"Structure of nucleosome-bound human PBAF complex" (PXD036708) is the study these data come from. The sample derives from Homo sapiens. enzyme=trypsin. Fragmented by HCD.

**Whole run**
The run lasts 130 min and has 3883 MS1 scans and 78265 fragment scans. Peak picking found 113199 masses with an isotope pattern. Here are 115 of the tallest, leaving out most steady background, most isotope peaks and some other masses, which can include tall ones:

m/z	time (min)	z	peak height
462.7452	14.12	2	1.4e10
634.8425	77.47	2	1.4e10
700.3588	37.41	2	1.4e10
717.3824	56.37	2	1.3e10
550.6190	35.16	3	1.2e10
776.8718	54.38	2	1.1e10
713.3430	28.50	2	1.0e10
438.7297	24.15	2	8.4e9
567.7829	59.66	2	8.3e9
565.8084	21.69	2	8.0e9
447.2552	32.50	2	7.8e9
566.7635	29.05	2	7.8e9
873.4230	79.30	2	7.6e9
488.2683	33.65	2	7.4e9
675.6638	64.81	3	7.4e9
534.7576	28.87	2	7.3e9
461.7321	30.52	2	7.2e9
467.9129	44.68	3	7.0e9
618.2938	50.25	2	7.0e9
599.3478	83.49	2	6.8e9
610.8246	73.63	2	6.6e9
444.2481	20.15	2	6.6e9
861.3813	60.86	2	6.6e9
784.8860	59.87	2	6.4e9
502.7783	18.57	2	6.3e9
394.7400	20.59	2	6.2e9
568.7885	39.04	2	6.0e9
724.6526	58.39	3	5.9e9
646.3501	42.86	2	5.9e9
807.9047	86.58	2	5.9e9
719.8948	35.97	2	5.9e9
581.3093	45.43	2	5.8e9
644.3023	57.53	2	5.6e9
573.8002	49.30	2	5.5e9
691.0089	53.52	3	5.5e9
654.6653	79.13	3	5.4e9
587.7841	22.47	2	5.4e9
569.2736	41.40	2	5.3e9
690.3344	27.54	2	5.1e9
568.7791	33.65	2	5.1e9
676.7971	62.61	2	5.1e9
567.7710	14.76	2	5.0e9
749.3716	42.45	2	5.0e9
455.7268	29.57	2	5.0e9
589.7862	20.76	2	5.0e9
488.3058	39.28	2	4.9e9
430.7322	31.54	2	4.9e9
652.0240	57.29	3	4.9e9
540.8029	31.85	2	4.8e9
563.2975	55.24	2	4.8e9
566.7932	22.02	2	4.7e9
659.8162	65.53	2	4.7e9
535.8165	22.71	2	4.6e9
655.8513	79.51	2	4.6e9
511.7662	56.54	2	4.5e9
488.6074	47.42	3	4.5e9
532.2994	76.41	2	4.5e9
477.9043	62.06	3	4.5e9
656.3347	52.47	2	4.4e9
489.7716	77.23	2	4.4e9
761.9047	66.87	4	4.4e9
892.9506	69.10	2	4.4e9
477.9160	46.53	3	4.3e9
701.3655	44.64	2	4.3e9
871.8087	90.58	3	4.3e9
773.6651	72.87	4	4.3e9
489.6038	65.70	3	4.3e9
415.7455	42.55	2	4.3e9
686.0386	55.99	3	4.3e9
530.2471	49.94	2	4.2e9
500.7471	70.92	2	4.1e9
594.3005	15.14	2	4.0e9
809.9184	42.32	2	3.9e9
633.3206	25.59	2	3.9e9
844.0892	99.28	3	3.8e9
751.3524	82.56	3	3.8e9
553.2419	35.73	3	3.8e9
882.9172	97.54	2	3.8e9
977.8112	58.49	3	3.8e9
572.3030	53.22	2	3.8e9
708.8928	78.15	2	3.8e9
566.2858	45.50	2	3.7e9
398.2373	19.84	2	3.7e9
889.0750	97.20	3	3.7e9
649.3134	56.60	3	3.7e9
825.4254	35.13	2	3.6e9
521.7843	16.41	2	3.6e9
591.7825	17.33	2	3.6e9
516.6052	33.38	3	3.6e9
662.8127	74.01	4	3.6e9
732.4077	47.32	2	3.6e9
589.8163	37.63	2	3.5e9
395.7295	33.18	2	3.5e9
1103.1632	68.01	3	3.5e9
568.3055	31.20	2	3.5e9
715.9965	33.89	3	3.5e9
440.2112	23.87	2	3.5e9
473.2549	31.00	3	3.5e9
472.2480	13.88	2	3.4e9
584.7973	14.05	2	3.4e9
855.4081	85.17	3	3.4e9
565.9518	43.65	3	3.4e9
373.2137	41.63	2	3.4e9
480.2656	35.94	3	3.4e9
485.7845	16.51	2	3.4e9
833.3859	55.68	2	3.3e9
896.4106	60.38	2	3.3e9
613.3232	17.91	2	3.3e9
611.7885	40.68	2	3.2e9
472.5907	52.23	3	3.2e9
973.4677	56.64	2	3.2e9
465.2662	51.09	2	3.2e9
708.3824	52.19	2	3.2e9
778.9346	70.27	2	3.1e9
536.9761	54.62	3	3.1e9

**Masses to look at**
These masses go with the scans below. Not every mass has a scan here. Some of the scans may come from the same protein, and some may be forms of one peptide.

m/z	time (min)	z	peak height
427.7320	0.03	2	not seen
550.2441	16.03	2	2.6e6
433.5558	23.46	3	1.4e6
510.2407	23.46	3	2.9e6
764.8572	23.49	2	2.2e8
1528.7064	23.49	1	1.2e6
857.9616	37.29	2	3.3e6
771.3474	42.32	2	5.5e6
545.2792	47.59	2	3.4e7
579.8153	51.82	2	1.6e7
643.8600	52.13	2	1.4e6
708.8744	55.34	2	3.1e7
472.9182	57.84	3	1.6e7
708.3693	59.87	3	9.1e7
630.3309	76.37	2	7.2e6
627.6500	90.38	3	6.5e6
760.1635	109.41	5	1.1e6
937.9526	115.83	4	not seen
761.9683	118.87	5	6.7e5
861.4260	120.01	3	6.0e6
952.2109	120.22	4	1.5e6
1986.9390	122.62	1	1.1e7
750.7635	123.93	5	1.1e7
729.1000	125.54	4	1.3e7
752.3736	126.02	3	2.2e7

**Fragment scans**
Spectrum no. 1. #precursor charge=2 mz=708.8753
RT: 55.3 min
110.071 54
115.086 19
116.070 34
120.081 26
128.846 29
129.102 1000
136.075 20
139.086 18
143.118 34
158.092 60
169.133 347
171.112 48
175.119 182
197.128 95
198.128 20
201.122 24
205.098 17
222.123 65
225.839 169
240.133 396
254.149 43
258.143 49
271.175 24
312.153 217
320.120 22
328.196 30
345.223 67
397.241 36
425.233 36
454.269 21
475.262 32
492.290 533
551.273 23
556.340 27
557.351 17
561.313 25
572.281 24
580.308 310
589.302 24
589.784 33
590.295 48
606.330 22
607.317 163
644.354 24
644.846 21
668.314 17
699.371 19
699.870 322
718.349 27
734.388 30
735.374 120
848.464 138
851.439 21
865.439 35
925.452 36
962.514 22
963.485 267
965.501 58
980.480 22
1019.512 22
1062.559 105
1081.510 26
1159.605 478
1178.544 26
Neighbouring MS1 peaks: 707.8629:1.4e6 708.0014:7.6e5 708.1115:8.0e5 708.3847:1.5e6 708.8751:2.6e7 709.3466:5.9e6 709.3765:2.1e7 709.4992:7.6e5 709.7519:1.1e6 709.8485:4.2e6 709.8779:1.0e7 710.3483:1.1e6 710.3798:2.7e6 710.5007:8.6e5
Call: EKPVDLQN(deam)FGLR
Conf.: high
Fragment matches: 492.290: y4, 1159.605: y10, 240.133: b2-H2O, 169.133: PV-CO internal, 699.870: precursor-H2O++, 580.308: y10++, 963.485: y8, 312.153: PVD internal, 175.119: y1, 607.317: y5, 848.464: y7, 735.374: y6, 1062.559: y9, 197.128: PV internal, 345.223: y3, 158.092: y1-NH3, 258.143: b2, 171.112: GL internal, 590.295: y5-NH3, 925.452: b8, 143.118: GL-CO internal, 475.262: y4-NH3, 328.196: y3-NH3, 718.349: y6-NH3, 120.081: immonium F, 644.354: y11++, 271.175: y2-NH3, 551.273: b5-H2O, 320.120: N(deam)FG internal, 454.269: b4, 205.098: FG internal

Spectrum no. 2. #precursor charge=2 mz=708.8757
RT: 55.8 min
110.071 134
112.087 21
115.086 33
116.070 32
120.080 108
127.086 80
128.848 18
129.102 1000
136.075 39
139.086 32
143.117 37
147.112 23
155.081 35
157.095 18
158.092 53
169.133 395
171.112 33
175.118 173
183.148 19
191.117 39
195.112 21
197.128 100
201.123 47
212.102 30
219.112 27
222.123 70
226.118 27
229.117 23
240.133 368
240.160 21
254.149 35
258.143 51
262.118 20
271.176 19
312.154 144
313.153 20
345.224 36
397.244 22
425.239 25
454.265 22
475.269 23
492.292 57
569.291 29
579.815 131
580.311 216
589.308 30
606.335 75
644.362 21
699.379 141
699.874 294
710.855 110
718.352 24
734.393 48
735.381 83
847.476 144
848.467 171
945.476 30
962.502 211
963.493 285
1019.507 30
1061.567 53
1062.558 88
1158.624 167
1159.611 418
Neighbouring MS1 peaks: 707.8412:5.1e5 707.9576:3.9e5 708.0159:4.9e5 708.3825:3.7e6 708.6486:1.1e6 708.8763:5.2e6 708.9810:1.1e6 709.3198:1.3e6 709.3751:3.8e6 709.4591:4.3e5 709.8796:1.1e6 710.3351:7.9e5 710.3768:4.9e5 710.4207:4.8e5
Same precursor as scan 1. A modification may sit on another residue here, which would move the fragments between the two sites. The peaks in common include scan 1's y4, y6, y7, y8, y9, y10, y10++ and y11++.
Call: EKPVDLQ(deam)NFGLR
Conf.: fairly high
Fragment matches: 1159.611: y10, 169.133: PV-CO internal, 240.133: b2-H2O, 699.874: precursor-H2O++, 963.493: y8, 580.311: y10++, 175.118: y1, 848.467: y7, 312.154: PVD internal, 120.080: immonium F, 197.128: PV internal, 1062.558: y9, 735.381: y6, 606.335: y5, 492.292: y4, 158.092: y1-NH3, 258.143: b2, 201.123: DL-CO internal, 143.117: GL-CO internal, 345.224: y3, 171.112: GL internal, 589.308: y5-NH3, 945.476: y8-H2O, 569.291: b5, 425.239: PVDL internal, 718.352: y6-NH3, 229.117: DL internal, 475.269: y4-NH3, 454.265: b4, 644.362: y11++, 112.087: immonium R-NH3, 262.118: NF internal, 271.176: y2-NH3

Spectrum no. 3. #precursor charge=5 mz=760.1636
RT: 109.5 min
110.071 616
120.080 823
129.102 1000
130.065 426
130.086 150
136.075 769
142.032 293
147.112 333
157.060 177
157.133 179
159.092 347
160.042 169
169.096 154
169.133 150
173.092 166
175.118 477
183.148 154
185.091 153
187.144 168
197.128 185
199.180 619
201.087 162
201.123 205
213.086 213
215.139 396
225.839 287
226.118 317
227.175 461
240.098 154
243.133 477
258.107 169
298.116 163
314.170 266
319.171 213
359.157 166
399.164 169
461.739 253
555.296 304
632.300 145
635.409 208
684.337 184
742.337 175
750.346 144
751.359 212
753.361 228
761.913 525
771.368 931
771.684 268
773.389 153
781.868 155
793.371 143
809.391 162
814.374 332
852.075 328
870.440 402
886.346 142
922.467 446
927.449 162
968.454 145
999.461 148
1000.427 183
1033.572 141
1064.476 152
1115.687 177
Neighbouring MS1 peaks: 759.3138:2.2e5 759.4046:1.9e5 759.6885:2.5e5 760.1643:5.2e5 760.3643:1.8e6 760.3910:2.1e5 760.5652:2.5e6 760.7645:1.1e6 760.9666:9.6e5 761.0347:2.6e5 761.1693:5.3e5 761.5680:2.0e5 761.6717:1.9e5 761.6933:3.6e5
Call: EWTEQETLLLLEALEM(ox)YKDDW(diox)NKVSEHVGSR
Conf.: very low
Fragment matches: 771.368: y7, 136.075: immonium Y, 110.071: immonium H, 175.118: y1, 870.440: y8, 159.092: immonium W, 814.374: y20+++, 852.075: y21+++, 555.296: y5, 314.170: LEA internal, 753.361: y7-H2O, 319.171: y3, 684.337: y6, 1000.427: b8-NH3, 399.164: b3-H2O, 359.157: TEQ internal, 298.116: b2-H2O, 927.449: y23+++, 1064.476: y17++, 999.461: b8-H2O, 886.346: b7-H2O

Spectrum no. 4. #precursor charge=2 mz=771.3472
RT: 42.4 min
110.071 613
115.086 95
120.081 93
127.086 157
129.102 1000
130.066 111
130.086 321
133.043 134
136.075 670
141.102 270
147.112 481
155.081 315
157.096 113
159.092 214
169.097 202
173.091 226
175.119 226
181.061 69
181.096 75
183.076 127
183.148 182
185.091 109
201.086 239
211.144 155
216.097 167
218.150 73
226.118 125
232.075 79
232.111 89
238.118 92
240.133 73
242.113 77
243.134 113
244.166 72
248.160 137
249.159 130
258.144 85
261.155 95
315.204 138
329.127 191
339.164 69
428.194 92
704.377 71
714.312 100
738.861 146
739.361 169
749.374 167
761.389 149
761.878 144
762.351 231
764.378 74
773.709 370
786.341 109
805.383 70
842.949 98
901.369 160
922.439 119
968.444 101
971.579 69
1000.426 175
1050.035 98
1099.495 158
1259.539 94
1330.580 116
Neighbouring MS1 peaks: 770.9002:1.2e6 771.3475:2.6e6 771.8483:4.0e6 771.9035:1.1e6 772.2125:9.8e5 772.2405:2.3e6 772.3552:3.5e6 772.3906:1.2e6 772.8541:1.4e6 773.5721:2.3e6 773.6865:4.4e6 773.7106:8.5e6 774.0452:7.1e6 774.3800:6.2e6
Call: EALEMYKDDWNK
Conf.: high
Fragment matches: 129.102: y1-H2O, 136.075: immonium Y, 147.112: y1, 130.086: y1-NH3, 201.086: b2, 173.091: a2, 159.092: immonium W, 183.076: b2-H2O, 968.444: y7, 261.155: y2, 805.383: y6

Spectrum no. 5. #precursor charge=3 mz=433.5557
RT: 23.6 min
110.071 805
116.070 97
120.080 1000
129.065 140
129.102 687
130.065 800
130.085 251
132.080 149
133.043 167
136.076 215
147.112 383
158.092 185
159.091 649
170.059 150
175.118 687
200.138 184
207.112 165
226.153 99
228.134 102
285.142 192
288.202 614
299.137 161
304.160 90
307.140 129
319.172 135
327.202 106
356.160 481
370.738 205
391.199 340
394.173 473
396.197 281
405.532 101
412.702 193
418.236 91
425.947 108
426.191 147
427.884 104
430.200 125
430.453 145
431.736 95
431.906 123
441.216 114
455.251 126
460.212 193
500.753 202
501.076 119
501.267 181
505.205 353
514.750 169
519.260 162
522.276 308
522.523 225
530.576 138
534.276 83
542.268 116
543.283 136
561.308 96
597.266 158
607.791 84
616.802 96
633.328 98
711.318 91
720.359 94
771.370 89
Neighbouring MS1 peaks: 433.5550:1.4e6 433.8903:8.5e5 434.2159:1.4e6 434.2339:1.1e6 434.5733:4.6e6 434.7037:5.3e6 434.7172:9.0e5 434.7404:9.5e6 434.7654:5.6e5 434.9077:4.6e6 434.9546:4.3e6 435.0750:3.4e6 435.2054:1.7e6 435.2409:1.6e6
Call: WNKVSEHVGSR
Conf.: low
Fragment matches: 110.071: immonium H, 175.118: y1, 159.091: immonium W, 158.092: y1-NH3, 519.260: b9++, 319.172: y3, 441.216: b7++, 427.884: precursor-NH3+++, 418.236: y4, 771.370: y7

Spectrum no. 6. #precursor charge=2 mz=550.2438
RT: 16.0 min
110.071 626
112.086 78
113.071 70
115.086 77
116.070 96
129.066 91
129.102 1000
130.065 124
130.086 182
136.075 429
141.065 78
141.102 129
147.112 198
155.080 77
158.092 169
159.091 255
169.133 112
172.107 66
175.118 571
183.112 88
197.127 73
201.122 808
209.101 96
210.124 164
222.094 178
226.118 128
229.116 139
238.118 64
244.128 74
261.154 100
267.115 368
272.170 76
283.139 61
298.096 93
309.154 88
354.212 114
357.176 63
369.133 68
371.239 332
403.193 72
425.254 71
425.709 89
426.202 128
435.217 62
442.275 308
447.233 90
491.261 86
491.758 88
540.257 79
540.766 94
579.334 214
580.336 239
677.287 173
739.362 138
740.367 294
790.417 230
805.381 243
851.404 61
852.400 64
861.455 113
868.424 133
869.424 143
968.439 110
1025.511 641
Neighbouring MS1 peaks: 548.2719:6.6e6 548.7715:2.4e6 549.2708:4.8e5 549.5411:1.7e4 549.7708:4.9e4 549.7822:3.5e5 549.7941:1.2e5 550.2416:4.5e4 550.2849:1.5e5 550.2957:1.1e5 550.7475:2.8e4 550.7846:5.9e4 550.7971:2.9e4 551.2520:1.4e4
Relative to scan 4, this peptide measures about 442.21 Da lighter. The peaks in common include scan 4's y1, y2, y6 and y7.
Call: MYKDDWNK
Conf.: fairly high
Fragment matches: 129.102: y1-H2O, 136.075: immonium Y, 267.115: a2, 159.091: immonium W, 805.381: y6, 147.112: y1, 130.086: y1-NH3, 677.287: y5, 968.439: y7, 261.154: y2, 447.233: y3, 244.128: y2-NH3, 403.193: y6++

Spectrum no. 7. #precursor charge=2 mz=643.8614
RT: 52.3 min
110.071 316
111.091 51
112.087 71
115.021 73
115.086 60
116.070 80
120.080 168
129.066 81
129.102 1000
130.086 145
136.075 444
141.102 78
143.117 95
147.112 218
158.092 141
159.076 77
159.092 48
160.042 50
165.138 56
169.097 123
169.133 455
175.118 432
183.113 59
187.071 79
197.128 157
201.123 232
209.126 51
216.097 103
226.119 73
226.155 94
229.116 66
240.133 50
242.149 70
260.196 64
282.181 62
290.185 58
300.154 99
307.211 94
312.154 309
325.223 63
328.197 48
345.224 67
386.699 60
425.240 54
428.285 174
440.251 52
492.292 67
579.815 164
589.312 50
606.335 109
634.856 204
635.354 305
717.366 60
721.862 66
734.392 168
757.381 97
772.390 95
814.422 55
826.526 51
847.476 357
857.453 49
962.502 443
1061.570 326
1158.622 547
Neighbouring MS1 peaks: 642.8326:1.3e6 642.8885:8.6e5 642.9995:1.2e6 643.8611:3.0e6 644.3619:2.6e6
Compared with scan 1, the neutral mass is about 130.03 Da lighter. The peaks in common include scan 1's y1, y3 and y4.
Call: KPVDLQNFGLR
Conf.: high
Fragment matches: 1158.622: y10, 169.133: PV-CO internal, 962.502: y8, 175.118: y1, 847.476: y7, 1061.570: y9, 312.154: PVD internal, 635.354: precursor-NH3++, 201.123: DL-CO internal, 634.856: precursor-H2O++, 734.392: y6, 120.080: immonium F, 579.815: y10++, 197.128: PV internal, 158.092: y1-NH3, 606.335: y5, 226.155: b2, 307.211: b3-H2O, 112.087: immonium R-NH3, 242.149: LQ internal, 345.224: y3, 492.292: y4, 229.116: DL internal, 325.223: b3, 717.366: y6-NH3, 425.240: PVDL internal, 440.251: b4, 209.126: b2-NH3, 589.312: y5-NH3, 328.197: y3-NH3

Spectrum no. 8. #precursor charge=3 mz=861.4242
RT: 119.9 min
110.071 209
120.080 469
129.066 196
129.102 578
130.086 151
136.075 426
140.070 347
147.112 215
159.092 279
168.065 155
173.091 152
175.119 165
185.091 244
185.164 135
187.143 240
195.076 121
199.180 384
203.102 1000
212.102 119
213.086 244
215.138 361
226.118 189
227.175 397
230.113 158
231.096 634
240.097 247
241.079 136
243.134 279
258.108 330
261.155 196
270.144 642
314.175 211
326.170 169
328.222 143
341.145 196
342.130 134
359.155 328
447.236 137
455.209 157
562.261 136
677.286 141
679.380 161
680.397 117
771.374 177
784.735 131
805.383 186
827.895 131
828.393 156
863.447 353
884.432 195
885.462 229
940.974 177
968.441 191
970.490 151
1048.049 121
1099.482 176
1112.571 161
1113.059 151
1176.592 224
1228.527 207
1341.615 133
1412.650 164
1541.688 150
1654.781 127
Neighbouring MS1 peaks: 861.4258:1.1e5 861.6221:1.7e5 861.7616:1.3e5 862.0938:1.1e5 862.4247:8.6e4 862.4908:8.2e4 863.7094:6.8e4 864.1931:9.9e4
Compared with scan 4, the neutral mass is about 1040.57 Da heavier. Shared peaks include that scan's y1, y2, y6 and y7.
Call: TEQETLLLLEALEMYKDDWNK
Conf.: high
Fragment matches: 203.102: a2, 231.096: b2, 129.102: y1-H2O, 136.075: immonium Y, 227.175: LL internal, 199.180: LL-CO internal, 215.138: TL internal, 258.108: EQ internal, 359.155: b3, 159.092: immonium W, 243.134: LE internal, 240.097: EQ-H2O internal, 213.086: b2-H2O, 187.143: TL-CO internal, 1176.592: y19++, 147.112: y1, 1228.527: y9, 341.145: b3-H2O, 261.155: y2, 884.432: y14++, 968.441: y7, 805.383: y6, 940.974: y15++, 1099.482: y8, 1412.650: y11, 1112.571: y18++, 230.113: EQ-CO internal, 828.393: y13++ M+1, 130.086: y1-NH3, 1541.688: y12, 328.222: TLL internal, 677.286: y5, 447.236: y3, 562.261: y4, 342.130: b3-NH3, 1341.615: y10, 784.735: y19+++, 827.895: y13++, 1654.781: y13, 1048.049: y17++

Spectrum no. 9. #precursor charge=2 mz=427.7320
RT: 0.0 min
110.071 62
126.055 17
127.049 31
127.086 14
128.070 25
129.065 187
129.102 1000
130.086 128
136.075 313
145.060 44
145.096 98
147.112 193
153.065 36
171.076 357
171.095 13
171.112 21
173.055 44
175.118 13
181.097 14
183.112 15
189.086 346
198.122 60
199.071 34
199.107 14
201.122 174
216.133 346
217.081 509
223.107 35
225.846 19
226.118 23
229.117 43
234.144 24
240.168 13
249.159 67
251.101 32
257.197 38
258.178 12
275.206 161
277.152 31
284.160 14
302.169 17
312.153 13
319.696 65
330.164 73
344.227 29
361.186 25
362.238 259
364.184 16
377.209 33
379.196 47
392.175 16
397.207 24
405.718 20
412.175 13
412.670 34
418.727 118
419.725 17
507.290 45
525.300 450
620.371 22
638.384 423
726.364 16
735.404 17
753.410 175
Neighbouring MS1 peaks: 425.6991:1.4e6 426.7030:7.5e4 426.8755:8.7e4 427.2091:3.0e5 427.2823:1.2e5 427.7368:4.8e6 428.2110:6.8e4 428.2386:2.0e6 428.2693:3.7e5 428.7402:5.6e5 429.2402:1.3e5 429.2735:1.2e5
Call: TDIYSKK
Conf.: high
Fragment matches: 129.102: y1-H2O, 217.081: b2, 525.300: y4, 638.384: y5, 216.133: SK internal, 189.086: a2, 136.075: immonium Y, 362.238: y3, 147.112: y1, 753.410: y6, 201.122: DI-CO internal, 275.206: y2, 130.086: y1-NH3, 418.727: precursor-H2O++, 330.164: b3, 249.159: IY-CO internal, 319.696: y5++, 198.122: SK-H2O internal, 379.196: YSK internal, 507.290: y4-H2O, 229.117: DI internal, 257.197: y2-H2O, 223.107: YS-CO internal, 199.071: b2-H2O, 377.209: y6++, 251.101: YS internal, 277.152: IY internal, 344.227: y3-H2O, 361.186: YSK-H2O internal, 620.371: y5-H2O, 302.169: a3, 735.404: y6-H2O, 364.184: IYS internal, 312.153: b3-H2O, 258.178: y2-NH3

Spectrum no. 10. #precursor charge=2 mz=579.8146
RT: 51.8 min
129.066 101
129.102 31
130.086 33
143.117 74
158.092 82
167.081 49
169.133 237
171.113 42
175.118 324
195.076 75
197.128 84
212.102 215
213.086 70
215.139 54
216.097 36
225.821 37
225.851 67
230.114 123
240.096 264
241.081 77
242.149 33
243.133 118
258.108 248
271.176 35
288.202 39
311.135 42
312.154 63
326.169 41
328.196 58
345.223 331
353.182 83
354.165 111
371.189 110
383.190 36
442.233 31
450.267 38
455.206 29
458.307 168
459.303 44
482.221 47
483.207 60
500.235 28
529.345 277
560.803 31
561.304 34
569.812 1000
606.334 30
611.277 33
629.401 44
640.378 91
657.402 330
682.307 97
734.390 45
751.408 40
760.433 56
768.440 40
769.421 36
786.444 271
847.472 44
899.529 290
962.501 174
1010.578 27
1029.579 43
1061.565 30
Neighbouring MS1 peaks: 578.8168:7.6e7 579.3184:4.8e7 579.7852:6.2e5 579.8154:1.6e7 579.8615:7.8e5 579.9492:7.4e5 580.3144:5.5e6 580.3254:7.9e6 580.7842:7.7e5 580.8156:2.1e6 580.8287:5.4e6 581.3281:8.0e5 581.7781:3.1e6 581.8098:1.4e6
Relative to scan 7, the neutral mass is about 128.09 Da lighter. Shared peaks include that scan's y1, y3, y5, y6, y7, y8 and y9. Moved by the same mass: scan 7's b3 to 197.128 (b2 here), b4 to 312.154 (b3 here).
Call: PVDLQNFGLR
Conf.: high
Fragment matches: 345.223: y3, 175.118: y1, 169.133: a2, 962.501: y8, 197.128: b2, 158.092: y1-NH3, 312.154: b3, 328.196: y3-NH3, 734.390: y6, 847.472: y7, 288.202: y2, 271.176: y2-NH3, 1061.565: y9, 606.334: y5

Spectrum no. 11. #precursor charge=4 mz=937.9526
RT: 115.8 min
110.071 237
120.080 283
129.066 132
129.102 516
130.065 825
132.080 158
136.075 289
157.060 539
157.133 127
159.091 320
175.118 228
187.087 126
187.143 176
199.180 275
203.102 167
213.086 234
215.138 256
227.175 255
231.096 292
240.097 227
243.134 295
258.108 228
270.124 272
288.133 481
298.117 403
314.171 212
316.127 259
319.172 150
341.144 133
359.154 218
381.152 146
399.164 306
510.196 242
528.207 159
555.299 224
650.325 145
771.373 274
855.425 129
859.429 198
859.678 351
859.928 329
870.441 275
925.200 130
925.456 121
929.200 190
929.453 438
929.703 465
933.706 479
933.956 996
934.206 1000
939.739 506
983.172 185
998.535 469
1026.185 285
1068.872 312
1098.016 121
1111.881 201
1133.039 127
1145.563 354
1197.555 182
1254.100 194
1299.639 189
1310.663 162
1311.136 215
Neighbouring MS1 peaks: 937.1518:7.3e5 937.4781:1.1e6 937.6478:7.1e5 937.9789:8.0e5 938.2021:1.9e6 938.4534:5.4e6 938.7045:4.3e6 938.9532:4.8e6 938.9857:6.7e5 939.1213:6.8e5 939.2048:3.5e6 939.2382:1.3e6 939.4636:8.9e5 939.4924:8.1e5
Call: EWTEQETLLLLEALEMYKDDWNKVSEHVGSR
Conf.: low
Fragment matches: 934.206: precursor-NH3++++ M+2, 933.956: precursor-NH3++++ M+1, 288.133: a2, 933.706: precursor-NH3++++, 998.535: y9, 298.117: b2-H2O, 159.091: immonium W, 399.164: b3-H2O, 136.075: immonium Y, 870.441: y8, 771.373: y7, 316.127: b2, 110.071: immonium H, 175.118: y1, 555.299: y5, 359.154: TEQ internal, 314.171: LEA internal, 528.207: b4-H2O, 319.172: y3, 341.144: TEQ-H2O internal

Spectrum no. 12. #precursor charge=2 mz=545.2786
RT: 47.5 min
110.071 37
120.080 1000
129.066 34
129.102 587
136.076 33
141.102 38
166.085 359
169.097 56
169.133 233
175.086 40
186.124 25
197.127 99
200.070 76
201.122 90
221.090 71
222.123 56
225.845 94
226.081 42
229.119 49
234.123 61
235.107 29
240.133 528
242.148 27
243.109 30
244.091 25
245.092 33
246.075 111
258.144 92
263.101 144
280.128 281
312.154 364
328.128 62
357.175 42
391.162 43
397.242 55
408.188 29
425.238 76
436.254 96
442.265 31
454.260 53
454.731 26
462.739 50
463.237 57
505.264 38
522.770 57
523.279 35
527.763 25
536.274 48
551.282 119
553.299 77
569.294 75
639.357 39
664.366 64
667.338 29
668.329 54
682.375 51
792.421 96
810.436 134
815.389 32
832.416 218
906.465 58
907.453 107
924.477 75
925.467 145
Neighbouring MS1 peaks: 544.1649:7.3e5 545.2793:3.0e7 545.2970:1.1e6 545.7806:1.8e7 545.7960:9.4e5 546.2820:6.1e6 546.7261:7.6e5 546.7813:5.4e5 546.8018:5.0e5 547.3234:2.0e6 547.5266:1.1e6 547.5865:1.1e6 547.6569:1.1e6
Against scan 1, the neutral mass is about 327.19 Da lighter. Recurring here: that scan's b2 and b4. Shifted by that mass: scan 1's y5 to 280.128 (y2 here), y6 to 408.188 (y3 here), y10 to 832.416 (y7 here).
Call: EKPVDLQNF
Conf.: high
Fragment matches: 120.080: immonium F, 240.133: b2-H2O, 312.154: PVD internal, 166.085: y1, 280.128: y2, 169.133: PV-CO internal, 832.416: y7, 263.101: y2-NH3, 810.436: b7, 551.282: b5-H2O, 907.453: b8-NH3, 197.127: PV internal, 792.421: b7-H2O, 436.254: b4-H2O, 258.144: b2, 201.122: DL-CO internal, 553.299: PVDLQ internal, 425.238: PVDL internal, 569.294: b5, 924.477: b8, 664.366: b6-H2O, 906.465: b8-H2O, 463.237: b8++ M+1, 454.260: b4, 682.375: b6, 462.739: b8++, 229.119: DL internal, 536.274: precursor-H2O++, 391.162: y3-NH3, 357.175: DLQ internal, 815.389: y7-NH3, 243.109: QN internal, 667.338: PVDLQN internal, 408.188: y3, 242.148: LQ internal

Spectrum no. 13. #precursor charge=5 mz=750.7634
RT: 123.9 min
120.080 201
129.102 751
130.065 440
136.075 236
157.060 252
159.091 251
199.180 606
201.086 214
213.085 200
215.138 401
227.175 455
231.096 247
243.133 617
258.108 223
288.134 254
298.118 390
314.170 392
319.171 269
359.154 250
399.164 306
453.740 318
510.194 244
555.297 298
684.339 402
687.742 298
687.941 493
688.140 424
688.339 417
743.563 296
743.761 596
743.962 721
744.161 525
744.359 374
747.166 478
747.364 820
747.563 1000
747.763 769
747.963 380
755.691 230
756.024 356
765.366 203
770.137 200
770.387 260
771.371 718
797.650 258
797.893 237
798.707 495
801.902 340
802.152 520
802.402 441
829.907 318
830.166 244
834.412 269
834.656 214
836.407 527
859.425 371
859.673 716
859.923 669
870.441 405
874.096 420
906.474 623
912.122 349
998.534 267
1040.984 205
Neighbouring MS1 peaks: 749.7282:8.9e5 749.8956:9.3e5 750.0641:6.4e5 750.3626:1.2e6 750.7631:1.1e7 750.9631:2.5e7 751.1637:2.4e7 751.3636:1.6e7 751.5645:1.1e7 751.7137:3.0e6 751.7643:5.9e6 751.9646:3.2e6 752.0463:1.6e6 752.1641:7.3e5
Call: EWTEQETLLLLEALEMYKDDWN(deam)KVSEHVGSR
Conf.: medium
Next best: EWTEQETLLLLEALEMYKDDWNKVSEHVGSR via the M+1 peak (very low)
Fragment matches (top candidate): 747.563: precursor-NH3^5 M+1, 747.364: precursor-NH3^5, 747.763: precursor-NH3^5 M+2, 771.371: y7, 836.407: y21+++, 798.707: y20+++, 687.941: y29^5 M+1, 747.166: precursor-H2O^5, 688.140: y29^5 M+2, 874.096: y22+++, 688.339: y29^5 M+3, 870.441: y8, 684.339: y6, 314.170: LEA internal, 298.118: b2-H2O, 747.963: precursor-NH3^5 M+3, 756.024: y19+++ M+1, 399.164: b3-H2O, 555.297: y5, 687.742: y29^5, 319.171: y3, 998.534: y9, 288.134: a2, 159.091: immonium W, 359.154: TEQ internal, 136.075: immonium Y, 755.691: y19+++, 1040.984: y17++

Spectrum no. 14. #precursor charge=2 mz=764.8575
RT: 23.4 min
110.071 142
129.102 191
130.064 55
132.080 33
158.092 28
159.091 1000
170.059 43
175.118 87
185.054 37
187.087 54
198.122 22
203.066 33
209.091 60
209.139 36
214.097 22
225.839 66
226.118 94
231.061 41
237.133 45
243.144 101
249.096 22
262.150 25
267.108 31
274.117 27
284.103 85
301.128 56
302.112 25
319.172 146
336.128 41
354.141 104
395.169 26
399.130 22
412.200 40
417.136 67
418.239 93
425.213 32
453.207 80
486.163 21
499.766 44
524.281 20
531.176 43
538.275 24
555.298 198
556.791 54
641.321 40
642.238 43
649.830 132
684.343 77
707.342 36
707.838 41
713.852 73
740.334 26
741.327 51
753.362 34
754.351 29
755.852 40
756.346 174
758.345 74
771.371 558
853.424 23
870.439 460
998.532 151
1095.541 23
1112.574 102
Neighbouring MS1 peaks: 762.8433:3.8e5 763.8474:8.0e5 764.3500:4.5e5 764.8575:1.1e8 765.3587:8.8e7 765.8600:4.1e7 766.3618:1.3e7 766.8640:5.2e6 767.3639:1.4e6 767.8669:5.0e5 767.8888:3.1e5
Call: DDWNKVSEHVGSR
Conf.: high
Fragment matches: 159.091: immonium W, 771.371: y7, 870.439: y8, 555.298: y5, 756.346: precursor-NH3++, 998.532: y9, 319.172: y3, 110.071: immonium H, 649.830: y11++, 354.141: SEH internal, 1112.574: y10, 243.144: NK internal, 418.239: y4, 175.118: y1, 453.207: VSEH internal, 684.343: y6, 758.345: b6, 417.136: b3, 301.128: WN internal, 556.791: y10++, 237.133: HV internal, 499.766: y9++, 531.176: b4, 231.061: b2, 707.838: y12++ M+1, 336.128: SEH-H2O internal, 641.321: y11-NH3++, 755.852: precursor-H2O++, 209.139: HV-CO internal, 707.342: y12++, 753.362: y7-H2O, 203.066: a2, 267.108: EH internal, 754.351: y7-NH3, 158.092: y1-NH3, 274.117: DW-CO internal, 740.334: b6-H2O, 262.150: y2, 302.112: DW internal, 538.275: y5-NH3, 1095.541: y10-NH3, 399.130: b3-H2O, 249.096: EH-H2O internal

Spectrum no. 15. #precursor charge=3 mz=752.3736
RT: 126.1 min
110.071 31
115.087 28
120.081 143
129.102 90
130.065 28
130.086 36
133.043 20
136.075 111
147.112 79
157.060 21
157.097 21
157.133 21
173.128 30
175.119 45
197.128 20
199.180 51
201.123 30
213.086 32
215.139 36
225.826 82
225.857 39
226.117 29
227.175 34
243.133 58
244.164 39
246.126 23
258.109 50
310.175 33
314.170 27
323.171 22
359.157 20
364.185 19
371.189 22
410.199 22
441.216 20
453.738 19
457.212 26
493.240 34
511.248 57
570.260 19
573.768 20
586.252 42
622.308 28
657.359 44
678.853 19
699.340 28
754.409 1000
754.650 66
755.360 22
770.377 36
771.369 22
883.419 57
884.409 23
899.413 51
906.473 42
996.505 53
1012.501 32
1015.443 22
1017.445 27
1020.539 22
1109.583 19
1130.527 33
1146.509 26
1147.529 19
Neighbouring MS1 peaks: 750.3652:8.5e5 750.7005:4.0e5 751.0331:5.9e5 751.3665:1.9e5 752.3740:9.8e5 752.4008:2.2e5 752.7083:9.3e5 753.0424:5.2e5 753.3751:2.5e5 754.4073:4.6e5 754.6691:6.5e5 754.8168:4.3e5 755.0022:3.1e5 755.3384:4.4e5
Call: EWTEQETLLLLEALEM(ox)YK
Conf.: high
Fragment matches: 136.075: immonium Y, 129.102: y1-H2O, 147.112: y1, 899.413: y7, 586.252: y4, 770.377: y6, 130.086: y1-NH3, 1130.527: b9, 310.175: y2, 1012.501: y8, 699.340: y5, 1017.445: b8, 457.212: y3

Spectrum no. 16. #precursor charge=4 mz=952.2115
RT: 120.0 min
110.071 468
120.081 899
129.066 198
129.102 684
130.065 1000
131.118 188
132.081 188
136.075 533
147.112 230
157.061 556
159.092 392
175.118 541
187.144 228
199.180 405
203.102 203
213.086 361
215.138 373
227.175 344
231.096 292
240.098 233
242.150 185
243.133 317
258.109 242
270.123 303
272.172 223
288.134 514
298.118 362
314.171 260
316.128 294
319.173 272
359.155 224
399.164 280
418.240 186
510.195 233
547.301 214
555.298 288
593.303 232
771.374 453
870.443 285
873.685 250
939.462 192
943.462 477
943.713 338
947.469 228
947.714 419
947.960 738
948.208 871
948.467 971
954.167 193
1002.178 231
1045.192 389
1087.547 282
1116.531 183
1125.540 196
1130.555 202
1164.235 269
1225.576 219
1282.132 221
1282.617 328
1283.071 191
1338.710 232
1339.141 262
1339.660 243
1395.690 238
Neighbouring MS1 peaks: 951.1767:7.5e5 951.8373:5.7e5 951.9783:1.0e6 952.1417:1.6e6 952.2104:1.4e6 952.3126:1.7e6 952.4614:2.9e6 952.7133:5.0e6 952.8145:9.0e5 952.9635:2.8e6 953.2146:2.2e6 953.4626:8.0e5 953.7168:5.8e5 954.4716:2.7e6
Call: EWTEQETLLLLEALEMYKDDWNK(cam)VSEHVGSR
Conf.: very low
Next best: EWTEQETLLLLEALEMYK(cam)DDWNKVSEHVGSR (very low); EWTEQETLLLLEALEM(cam)YKDDWNKVSEHVGSR (very low)
Fragment matches (top candidate): 948.467: precursor-NH3++++ M+2, 948.208: precursor-NH3++++ M+1, 947.960: precursor-NH3++++, 175.118: y1, 136.075: immonium Y, 288.134: a2, 110.071: immonium H, 771.374: y7, 947.714: precursor-H2O++++, 159.092: immonium W, 298.118: b2-H2O, 316.128: b2, 555.298: y5, 870.443: y8, 1087.547: y27+++, 399.164: b3-H2O, 319.173: y3, 1164.235: y29+++, 314.171: LEA internal, 1339.660: b11-NH3, 1338.710: b11-H2O, 359.155: TEQ internal, 1282.132: y21++, 1225.576: y20++, 1130.555: b9, 1125.540: y18++, 418.240: y4, 1116.531: y18-H2O++

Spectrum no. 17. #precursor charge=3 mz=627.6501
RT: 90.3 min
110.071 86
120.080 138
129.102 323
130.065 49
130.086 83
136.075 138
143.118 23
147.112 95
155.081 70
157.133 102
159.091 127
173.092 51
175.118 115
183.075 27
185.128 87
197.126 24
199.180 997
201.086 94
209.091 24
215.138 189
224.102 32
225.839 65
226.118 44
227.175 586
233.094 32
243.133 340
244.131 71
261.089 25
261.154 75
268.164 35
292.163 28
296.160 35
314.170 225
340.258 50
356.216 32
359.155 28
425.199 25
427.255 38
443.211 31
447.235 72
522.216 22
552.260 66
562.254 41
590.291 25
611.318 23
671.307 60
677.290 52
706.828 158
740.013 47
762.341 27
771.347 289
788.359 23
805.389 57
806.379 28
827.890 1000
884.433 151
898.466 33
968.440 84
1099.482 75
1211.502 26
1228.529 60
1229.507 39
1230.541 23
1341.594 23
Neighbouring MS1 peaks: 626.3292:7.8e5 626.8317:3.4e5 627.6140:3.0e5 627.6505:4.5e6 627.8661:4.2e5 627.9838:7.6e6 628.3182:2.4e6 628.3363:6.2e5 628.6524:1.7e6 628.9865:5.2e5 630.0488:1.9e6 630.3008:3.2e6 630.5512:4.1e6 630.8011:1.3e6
Relative to scan 4, this peptide measures about 339.25 Da heavier. The peaks in common include that scan's y1, y2, y6 and y7.
Call: LLLEALEMYKDDWNK
Conf.: high
Fragment matches: 827.890: y13++, 199.180: a2, 227.175: b2, 243.133: LE internal, 129.102: y1-H2O, 771.347: y12++, 314.170: LEA internal, 215.138: LE-CO internal, 706.828: y11++, 884.433: y14++, 136.075: immonium Y, 159.091: immonium W, 157.133: AL-CO internal, 147.112: y1, 201.086: EA internal, 185.128: AL internal, 968.440: y7, 130.086: y1-NH3, 261.154: y2, 1099.482: y8, 447.235: y3, 244.131: y2-NH3, 552.260: y13+++, 671.307: y10++, 1228.529: y9, 805.389: y6, 677.290: y5, 173.092: EA-CO internal, 340.258: b3, 562.254: y4, 427.255: LLEA internal, 296.160: LEA-H2O internal, 356.216: LLE internal, 233.094: EM-CO internal, 443.211: EALE internal, 292.163: YK internal, 359.155: KDD internal, 183.075: EA-H2O internal, 762.341: y12-H2O++, 1211.502: y9-NH3, 261.089: EM internal, 788.359: y6-NH3, 522.216: YKDD internal

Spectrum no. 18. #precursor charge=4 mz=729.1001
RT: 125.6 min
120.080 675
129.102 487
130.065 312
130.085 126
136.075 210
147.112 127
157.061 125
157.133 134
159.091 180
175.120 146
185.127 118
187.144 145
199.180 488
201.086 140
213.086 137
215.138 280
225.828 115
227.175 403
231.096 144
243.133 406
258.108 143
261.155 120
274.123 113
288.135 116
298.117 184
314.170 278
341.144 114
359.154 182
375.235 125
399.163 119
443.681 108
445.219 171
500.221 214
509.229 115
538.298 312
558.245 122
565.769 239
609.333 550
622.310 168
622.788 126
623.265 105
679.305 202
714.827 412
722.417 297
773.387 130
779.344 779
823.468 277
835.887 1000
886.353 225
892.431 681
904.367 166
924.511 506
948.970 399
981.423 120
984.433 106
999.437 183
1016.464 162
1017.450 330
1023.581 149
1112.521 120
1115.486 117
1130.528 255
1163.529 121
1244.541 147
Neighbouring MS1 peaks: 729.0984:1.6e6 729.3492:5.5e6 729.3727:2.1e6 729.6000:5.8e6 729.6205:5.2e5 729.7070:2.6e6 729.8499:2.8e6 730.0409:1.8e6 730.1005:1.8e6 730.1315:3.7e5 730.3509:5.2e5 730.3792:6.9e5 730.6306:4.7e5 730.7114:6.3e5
Against scan 15, the neutral mass is about 658.27 Da heavier. The peaks in common include scan 15's b8, b9 and y1. Moved by the same mass: that scan's y3 to 1115.486 (y8 here), y4 to 1244.541 (y9 here).
Call: EWTEQETLLLLEALEM(ox)YKDDWNK
Conf.: fairly high
Fragment matches: 835.887: y13++, 779.344: y12++, 892.431: y14++, 199.180: LL-CO internal, 129.102: y1-H2O, 714.827: y11++, 243.133: LE internal, 227.175: LL internal, 948.970: y15++, 1017.450: b8, 215.138: TL internal, 314.170: LEA internal, 1130.528: b9, 886.353: b7-H2O, 136.075: immonium Y, 679.305: y10++, 298.117: b2-H2O, 999.437: b8-H2O, 359.154: TEQ internal, 159.091: immonium W, 904.367: b7, 1244.541: y9, 187.144: TL-CO internal, 231.096: TE internal, 258.108: EQ internal, 201.086: EA internal, 213.086: TE-H2O internal, 157.133: AL-CO internal, 147.112: y1, 130.085: y1-NH3, 558.245: y8++, 1112.521: b9-H2O, 261.155: y2, 399.163: b3-H2O, 185.127: AL internal, 1115.486: y8, 288.135: a2, 341.144: TEQ-H2O internal
Probable co-eluting peptide: LC(cam)SELGLGGEFVTTIAYSIR, 3+, precursor 729.37. Ions: 175.120: y1, 274.123: b2, 375.235: y3, 538.298: y4, 609.333: y5, 722.417: y6, 773.387: b7, 823.468: y7, 924.511: y8, 1016.464: b10, 1023.581: y9

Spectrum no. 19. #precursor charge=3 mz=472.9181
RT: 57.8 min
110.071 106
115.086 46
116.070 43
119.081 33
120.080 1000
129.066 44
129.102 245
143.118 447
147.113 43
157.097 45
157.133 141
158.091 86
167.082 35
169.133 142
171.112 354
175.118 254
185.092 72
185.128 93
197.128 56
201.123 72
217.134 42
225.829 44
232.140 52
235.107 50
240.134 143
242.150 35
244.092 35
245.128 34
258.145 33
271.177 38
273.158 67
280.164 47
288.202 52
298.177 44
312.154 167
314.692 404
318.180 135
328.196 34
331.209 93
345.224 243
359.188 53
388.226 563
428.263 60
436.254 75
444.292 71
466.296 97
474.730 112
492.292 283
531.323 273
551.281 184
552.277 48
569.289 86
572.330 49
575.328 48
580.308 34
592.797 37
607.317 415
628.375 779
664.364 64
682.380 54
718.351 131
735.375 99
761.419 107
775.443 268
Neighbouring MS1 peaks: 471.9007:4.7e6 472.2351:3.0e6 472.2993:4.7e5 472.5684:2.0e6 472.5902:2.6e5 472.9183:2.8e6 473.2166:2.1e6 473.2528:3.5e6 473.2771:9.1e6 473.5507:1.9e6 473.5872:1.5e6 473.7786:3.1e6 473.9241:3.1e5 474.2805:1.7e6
Same neutral mass as scan 1, at another charge, but 3 min later. Recurring here: that scan's b2, y1, y3, y4, y5, y6 and y10++.
Call: EKPVDLQN(deam)FGLR
Conf.: high
Fragment matches: 120.080: immonium F, 607.317: y5, 492.292: y4, 175.118: y1, 345.224: y3, 551.281: b5-H2O, 312.154: PVD internal, 240.134: b2-H2O, 318.180: FGL internal, 718.351: y6-NH3, 735.375: y6, 569.289: b5, 158.091: y1-NH3, 436.254: b4-H2O, 664.364: b6-H2O, 682.380: b6, 288.202: y2, 271.177: y2-NH3, 580.308: y10++, 328.196: y3-NH3, 258.145: b2

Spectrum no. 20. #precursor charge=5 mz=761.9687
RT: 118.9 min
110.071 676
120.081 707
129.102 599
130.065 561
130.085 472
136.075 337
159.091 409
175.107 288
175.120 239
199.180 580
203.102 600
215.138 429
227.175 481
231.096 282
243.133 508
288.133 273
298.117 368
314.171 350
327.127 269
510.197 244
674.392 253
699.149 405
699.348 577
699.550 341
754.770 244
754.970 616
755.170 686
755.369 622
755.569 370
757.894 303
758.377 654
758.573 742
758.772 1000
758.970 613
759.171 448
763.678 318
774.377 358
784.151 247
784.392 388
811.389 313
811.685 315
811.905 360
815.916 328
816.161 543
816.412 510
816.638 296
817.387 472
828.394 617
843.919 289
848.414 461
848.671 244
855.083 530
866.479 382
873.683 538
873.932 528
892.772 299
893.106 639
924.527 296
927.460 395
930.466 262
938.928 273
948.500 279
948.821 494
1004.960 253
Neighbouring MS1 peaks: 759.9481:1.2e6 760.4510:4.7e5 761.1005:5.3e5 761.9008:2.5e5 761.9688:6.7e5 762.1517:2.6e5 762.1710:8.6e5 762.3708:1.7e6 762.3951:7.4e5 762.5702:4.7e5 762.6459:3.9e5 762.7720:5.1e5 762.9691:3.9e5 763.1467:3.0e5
Call: EWTEQETLLLLEALEMYKDDWNKVSEH(cam)VGSR
Conf.: very low
Next best: EWTEQETLLLLEALEMYKDDWNKVSE(cam)HVGSR (very low)
Fragment matches (top candidate): 758.772: precursor-NH3^5 M+1, 758.573: precursor-NH3^5, 110.071: immonium H, 758.377: precursor-H2O^5, 893.106: y22+++ M+1, 828.394: y7, 758.970: precursor-NH3^5 M+2, 855.083: y21+++, 817.387: y20+++, 848.414: y14-H2O++, 759.171: precursor-NH3^5 M+3, 159.091: immonium W, 927.460: y8, 298.117: b2-H2O, 774.377: y19+++, 314.171: LEA internal, 136.075: immonium Y, 892.772: y22+++, 288.133: a2, 930.466: y23+++, 175.120: y1

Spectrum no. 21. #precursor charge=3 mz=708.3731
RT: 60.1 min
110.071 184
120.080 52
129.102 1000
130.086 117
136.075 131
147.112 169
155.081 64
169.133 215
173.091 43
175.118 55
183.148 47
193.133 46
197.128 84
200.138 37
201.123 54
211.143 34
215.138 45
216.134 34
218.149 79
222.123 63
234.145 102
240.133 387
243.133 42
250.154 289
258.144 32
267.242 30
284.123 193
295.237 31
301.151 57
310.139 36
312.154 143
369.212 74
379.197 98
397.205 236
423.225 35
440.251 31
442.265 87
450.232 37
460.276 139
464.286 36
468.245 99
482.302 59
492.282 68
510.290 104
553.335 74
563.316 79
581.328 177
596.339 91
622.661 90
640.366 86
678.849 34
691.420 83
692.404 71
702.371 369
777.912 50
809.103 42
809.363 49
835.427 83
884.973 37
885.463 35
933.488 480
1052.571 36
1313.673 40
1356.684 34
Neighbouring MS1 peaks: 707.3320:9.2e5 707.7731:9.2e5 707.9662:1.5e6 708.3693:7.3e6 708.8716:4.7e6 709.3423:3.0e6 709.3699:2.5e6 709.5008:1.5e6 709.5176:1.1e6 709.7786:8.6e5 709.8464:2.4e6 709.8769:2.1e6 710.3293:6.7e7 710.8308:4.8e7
Against scan 1, the neutral mass is about 706.36 Da heavier. Recurring here: that scan's b2. Moved by the same mass, divided by the ion's charge: that scan's y5 to 1313.673 (y11 here), y10++ to 933.488 (y16++ here).
Call: EKPVDLQNFGLRTDIYSK
Conf.: high
Fragment matches: 129.102: y1-H2O, 933.488: y16++, 240.133: b2-H2O, 702.371: precursor-H2O+++, 397.205: y3, 147.112: y1, 312.154: PVD internal, 136.075: immonium Y, 130.086: y1-NH3, 510.290: y4, 234.145: y2, 379.197: y3-H2O, 622.661: y16+++, 835.427: y14++, 492.282: y4-H2O, 120.080: immonium F, 777.912: y13++, 1313.673: y11, 1052.571: y9, 216.134: y2-H2O, 258.144: b2, 440.251: KPVD internal

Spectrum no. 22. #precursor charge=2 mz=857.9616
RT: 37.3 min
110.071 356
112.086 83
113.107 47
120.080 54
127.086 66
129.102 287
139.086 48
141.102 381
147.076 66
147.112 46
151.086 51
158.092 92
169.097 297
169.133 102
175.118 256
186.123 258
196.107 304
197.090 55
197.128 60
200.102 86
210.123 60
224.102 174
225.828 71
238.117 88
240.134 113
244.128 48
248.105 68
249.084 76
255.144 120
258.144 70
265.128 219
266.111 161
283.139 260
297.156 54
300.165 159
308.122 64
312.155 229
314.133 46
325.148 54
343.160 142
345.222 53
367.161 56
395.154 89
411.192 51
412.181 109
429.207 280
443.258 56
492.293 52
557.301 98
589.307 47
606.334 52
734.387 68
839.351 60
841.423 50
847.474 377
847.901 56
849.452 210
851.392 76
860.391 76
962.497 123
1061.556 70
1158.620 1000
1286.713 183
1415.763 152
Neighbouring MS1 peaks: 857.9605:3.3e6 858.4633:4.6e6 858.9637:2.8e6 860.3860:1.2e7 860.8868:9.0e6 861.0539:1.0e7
Against scan 7, the neutral mass is about 428.20 Da heavier. The peaks in common include that scan's y1, y3, y4, y5, y6, y7, y8 and y10.
Call: (cam)-NKEKPVDLQNFGLR
Conf.: low
Next best: NK(cam)EKPVDLQNFGLR (very low)
Fragment matches (top candidate): 1158.620: y10, 847.474: y7, 429.207: b3, 283.139: b2-NH3, 175.118: y1, 312.155: PVD internal, 849.452: precursor-NH3++, 1286.713: y11, 300.165: b2, 1415.763: y12, 962.497: y8, 240.134: KE-H2O internal, 412.181: b3-NH3, 169.133: PV-CO internal, 557.301: b4, 158.092: y1-NH3, 112.086: immonium R-NH3, 258.144: KE internal, 734.387: y6, 197.128: PV internal, 120.080: immonium F, 345.222: y3, 492.293: y4, 606.334: y5, 589.307: y5-NH3

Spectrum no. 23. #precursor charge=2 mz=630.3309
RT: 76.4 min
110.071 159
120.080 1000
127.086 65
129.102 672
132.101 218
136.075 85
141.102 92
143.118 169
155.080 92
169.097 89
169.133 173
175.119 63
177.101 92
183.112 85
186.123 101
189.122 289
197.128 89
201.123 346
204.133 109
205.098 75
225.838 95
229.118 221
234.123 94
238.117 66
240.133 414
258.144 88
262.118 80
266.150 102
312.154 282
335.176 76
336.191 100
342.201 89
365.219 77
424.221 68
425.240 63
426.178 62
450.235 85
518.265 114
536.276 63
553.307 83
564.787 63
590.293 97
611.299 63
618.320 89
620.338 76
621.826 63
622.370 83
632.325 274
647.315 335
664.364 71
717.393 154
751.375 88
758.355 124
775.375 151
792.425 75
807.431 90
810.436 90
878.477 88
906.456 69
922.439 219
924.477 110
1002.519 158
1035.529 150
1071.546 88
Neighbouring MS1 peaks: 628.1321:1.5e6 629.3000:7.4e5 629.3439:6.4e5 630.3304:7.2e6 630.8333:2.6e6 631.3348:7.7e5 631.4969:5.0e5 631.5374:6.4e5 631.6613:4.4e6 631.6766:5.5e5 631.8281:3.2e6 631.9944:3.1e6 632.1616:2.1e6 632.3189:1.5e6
Relative to scan 12, this peptide measures about 170.10 Da heavier. Recurring here: scan 12's b2, b7 and b8. Moved by the same mass: scan 12's y1 to 336.191 (y3 here), y2 to 450.235 (y4 here), y7 to 1002.519 (y9 here).
Call: EKPVDLQNFGL
Conf.: high
Fragment matches: 120.080: immonium F, 240.133: b2-H2O, 189.122: y2, 312.154: PVD internal, 132.101: y1, 1002.519: y9, 924.477: b8, 336.191: y3, 810.436: b7, 258.144: b2, 1071.546: b9, 450.235: y4, 792.425: b7-H2O, 664.364: b6-H2O, 536.276: b9++, 564.787: b10++, 621.826: precursor-NH3++, 425.240: PVDL internal

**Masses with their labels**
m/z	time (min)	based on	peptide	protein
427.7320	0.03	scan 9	TDIYSKK	SMARCC1
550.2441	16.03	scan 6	MYKDDWNK	SMARCC1 (or a close relative)
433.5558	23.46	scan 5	WNKVSEHVGSR (uncertain)	SMARCC1 (or a close relative), if the peptide is right
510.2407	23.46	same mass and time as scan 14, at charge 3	DDWNKVSEHVGSR	SMARCC1 (or a close relative)
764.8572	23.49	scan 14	DDWNKVSEHVGSR	SMARCC1 (or a close relative)
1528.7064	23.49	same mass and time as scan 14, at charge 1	DDWNKVSEHVGSR	SMARCC1 (or a close relative)
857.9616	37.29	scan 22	(cam)-NKEKPVDLQNFGLR (uncertain)	SMARCC1, if the peptide is right
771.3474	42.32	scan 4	EALEMYKDDWNK	SMARCC1 (or a close relative)
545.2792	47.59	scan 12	EKPVDLQNF	SMARCC1
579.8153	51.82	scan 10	PVDLQNFGLR	SMARCC1
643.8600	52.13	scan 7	KPVDLQNFGLR	SMARCC1
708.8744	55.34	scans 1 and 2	EKPVDLQN(deam)FGLR	SMARCC1
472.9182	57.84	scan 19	EKPVDLQN(deam)FGLR	SMARCC1
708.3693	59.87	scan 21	EKPVDLQNFGLRTDIYSK	SMARCC1
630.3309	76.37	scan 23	EKPVDLQNFGL	SMARCC1
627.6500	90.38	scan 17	LLLEALEMYKDDWNK	SMARCC1 (or a close relative)
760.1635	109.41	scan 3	EWTEQETLLLLEALEM(ox)YKDDW(diox)NKVSEHVGSR (only a guess)	SMARCC1 (or a close relative), if the peptide is right
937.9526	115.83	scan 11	EWTEQETLLLLEALEMYKDDWNKVSEHVGSR (uncertain)	SMARCC1 (or a close relative), if the peptide is right
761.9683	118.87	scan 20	EWTEQETLLLLEALEMYKDDWNKVSEH(cam)VGSR (only a guess)	SMARCC1 (or a close relative), if the peptide is right
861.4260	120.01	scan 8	TEQETLLLLEALEMYKDDWNK	SMARCC1 (or a close relative)
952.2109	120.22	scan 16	EWTEQETLLLLEALEMYKDDWNK(cam)VSEHVGSR (only a guess)	SMARCC1 (or a close relative), if the peptide is right
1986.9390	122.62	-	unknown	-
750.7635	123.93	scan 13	EWTEQETLLLLEALEMYKDDWN(deam)KVSEHVGSR (uncertain)	SMARCC1 (or a close relative), if the peptide is right
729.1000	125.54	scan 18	EWTEQETLLLLEALEM(ox)YKDDWNK	SMARCC1 (or a close relative)
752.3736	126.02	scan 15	EWTEQETLLLLEALEM(ox)YK	SMARCC1 (or a close relative)

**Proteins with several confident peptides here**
- Scans 1, 2, 4, 6, 7, 8, 9, 10, 12, 14, 15, 17, 18, 19, 21 and 23: 14 peptides of SWI/SNF complex subunit SMARCC1 (SMARCC1, Q92922). These scans cover residues 591-609 and 622-652 of its 1105 residues. 7 of the peptides could also come from a close relative. Scans 3, 5, 11, 13, 16, 20 and 22 may belong here too.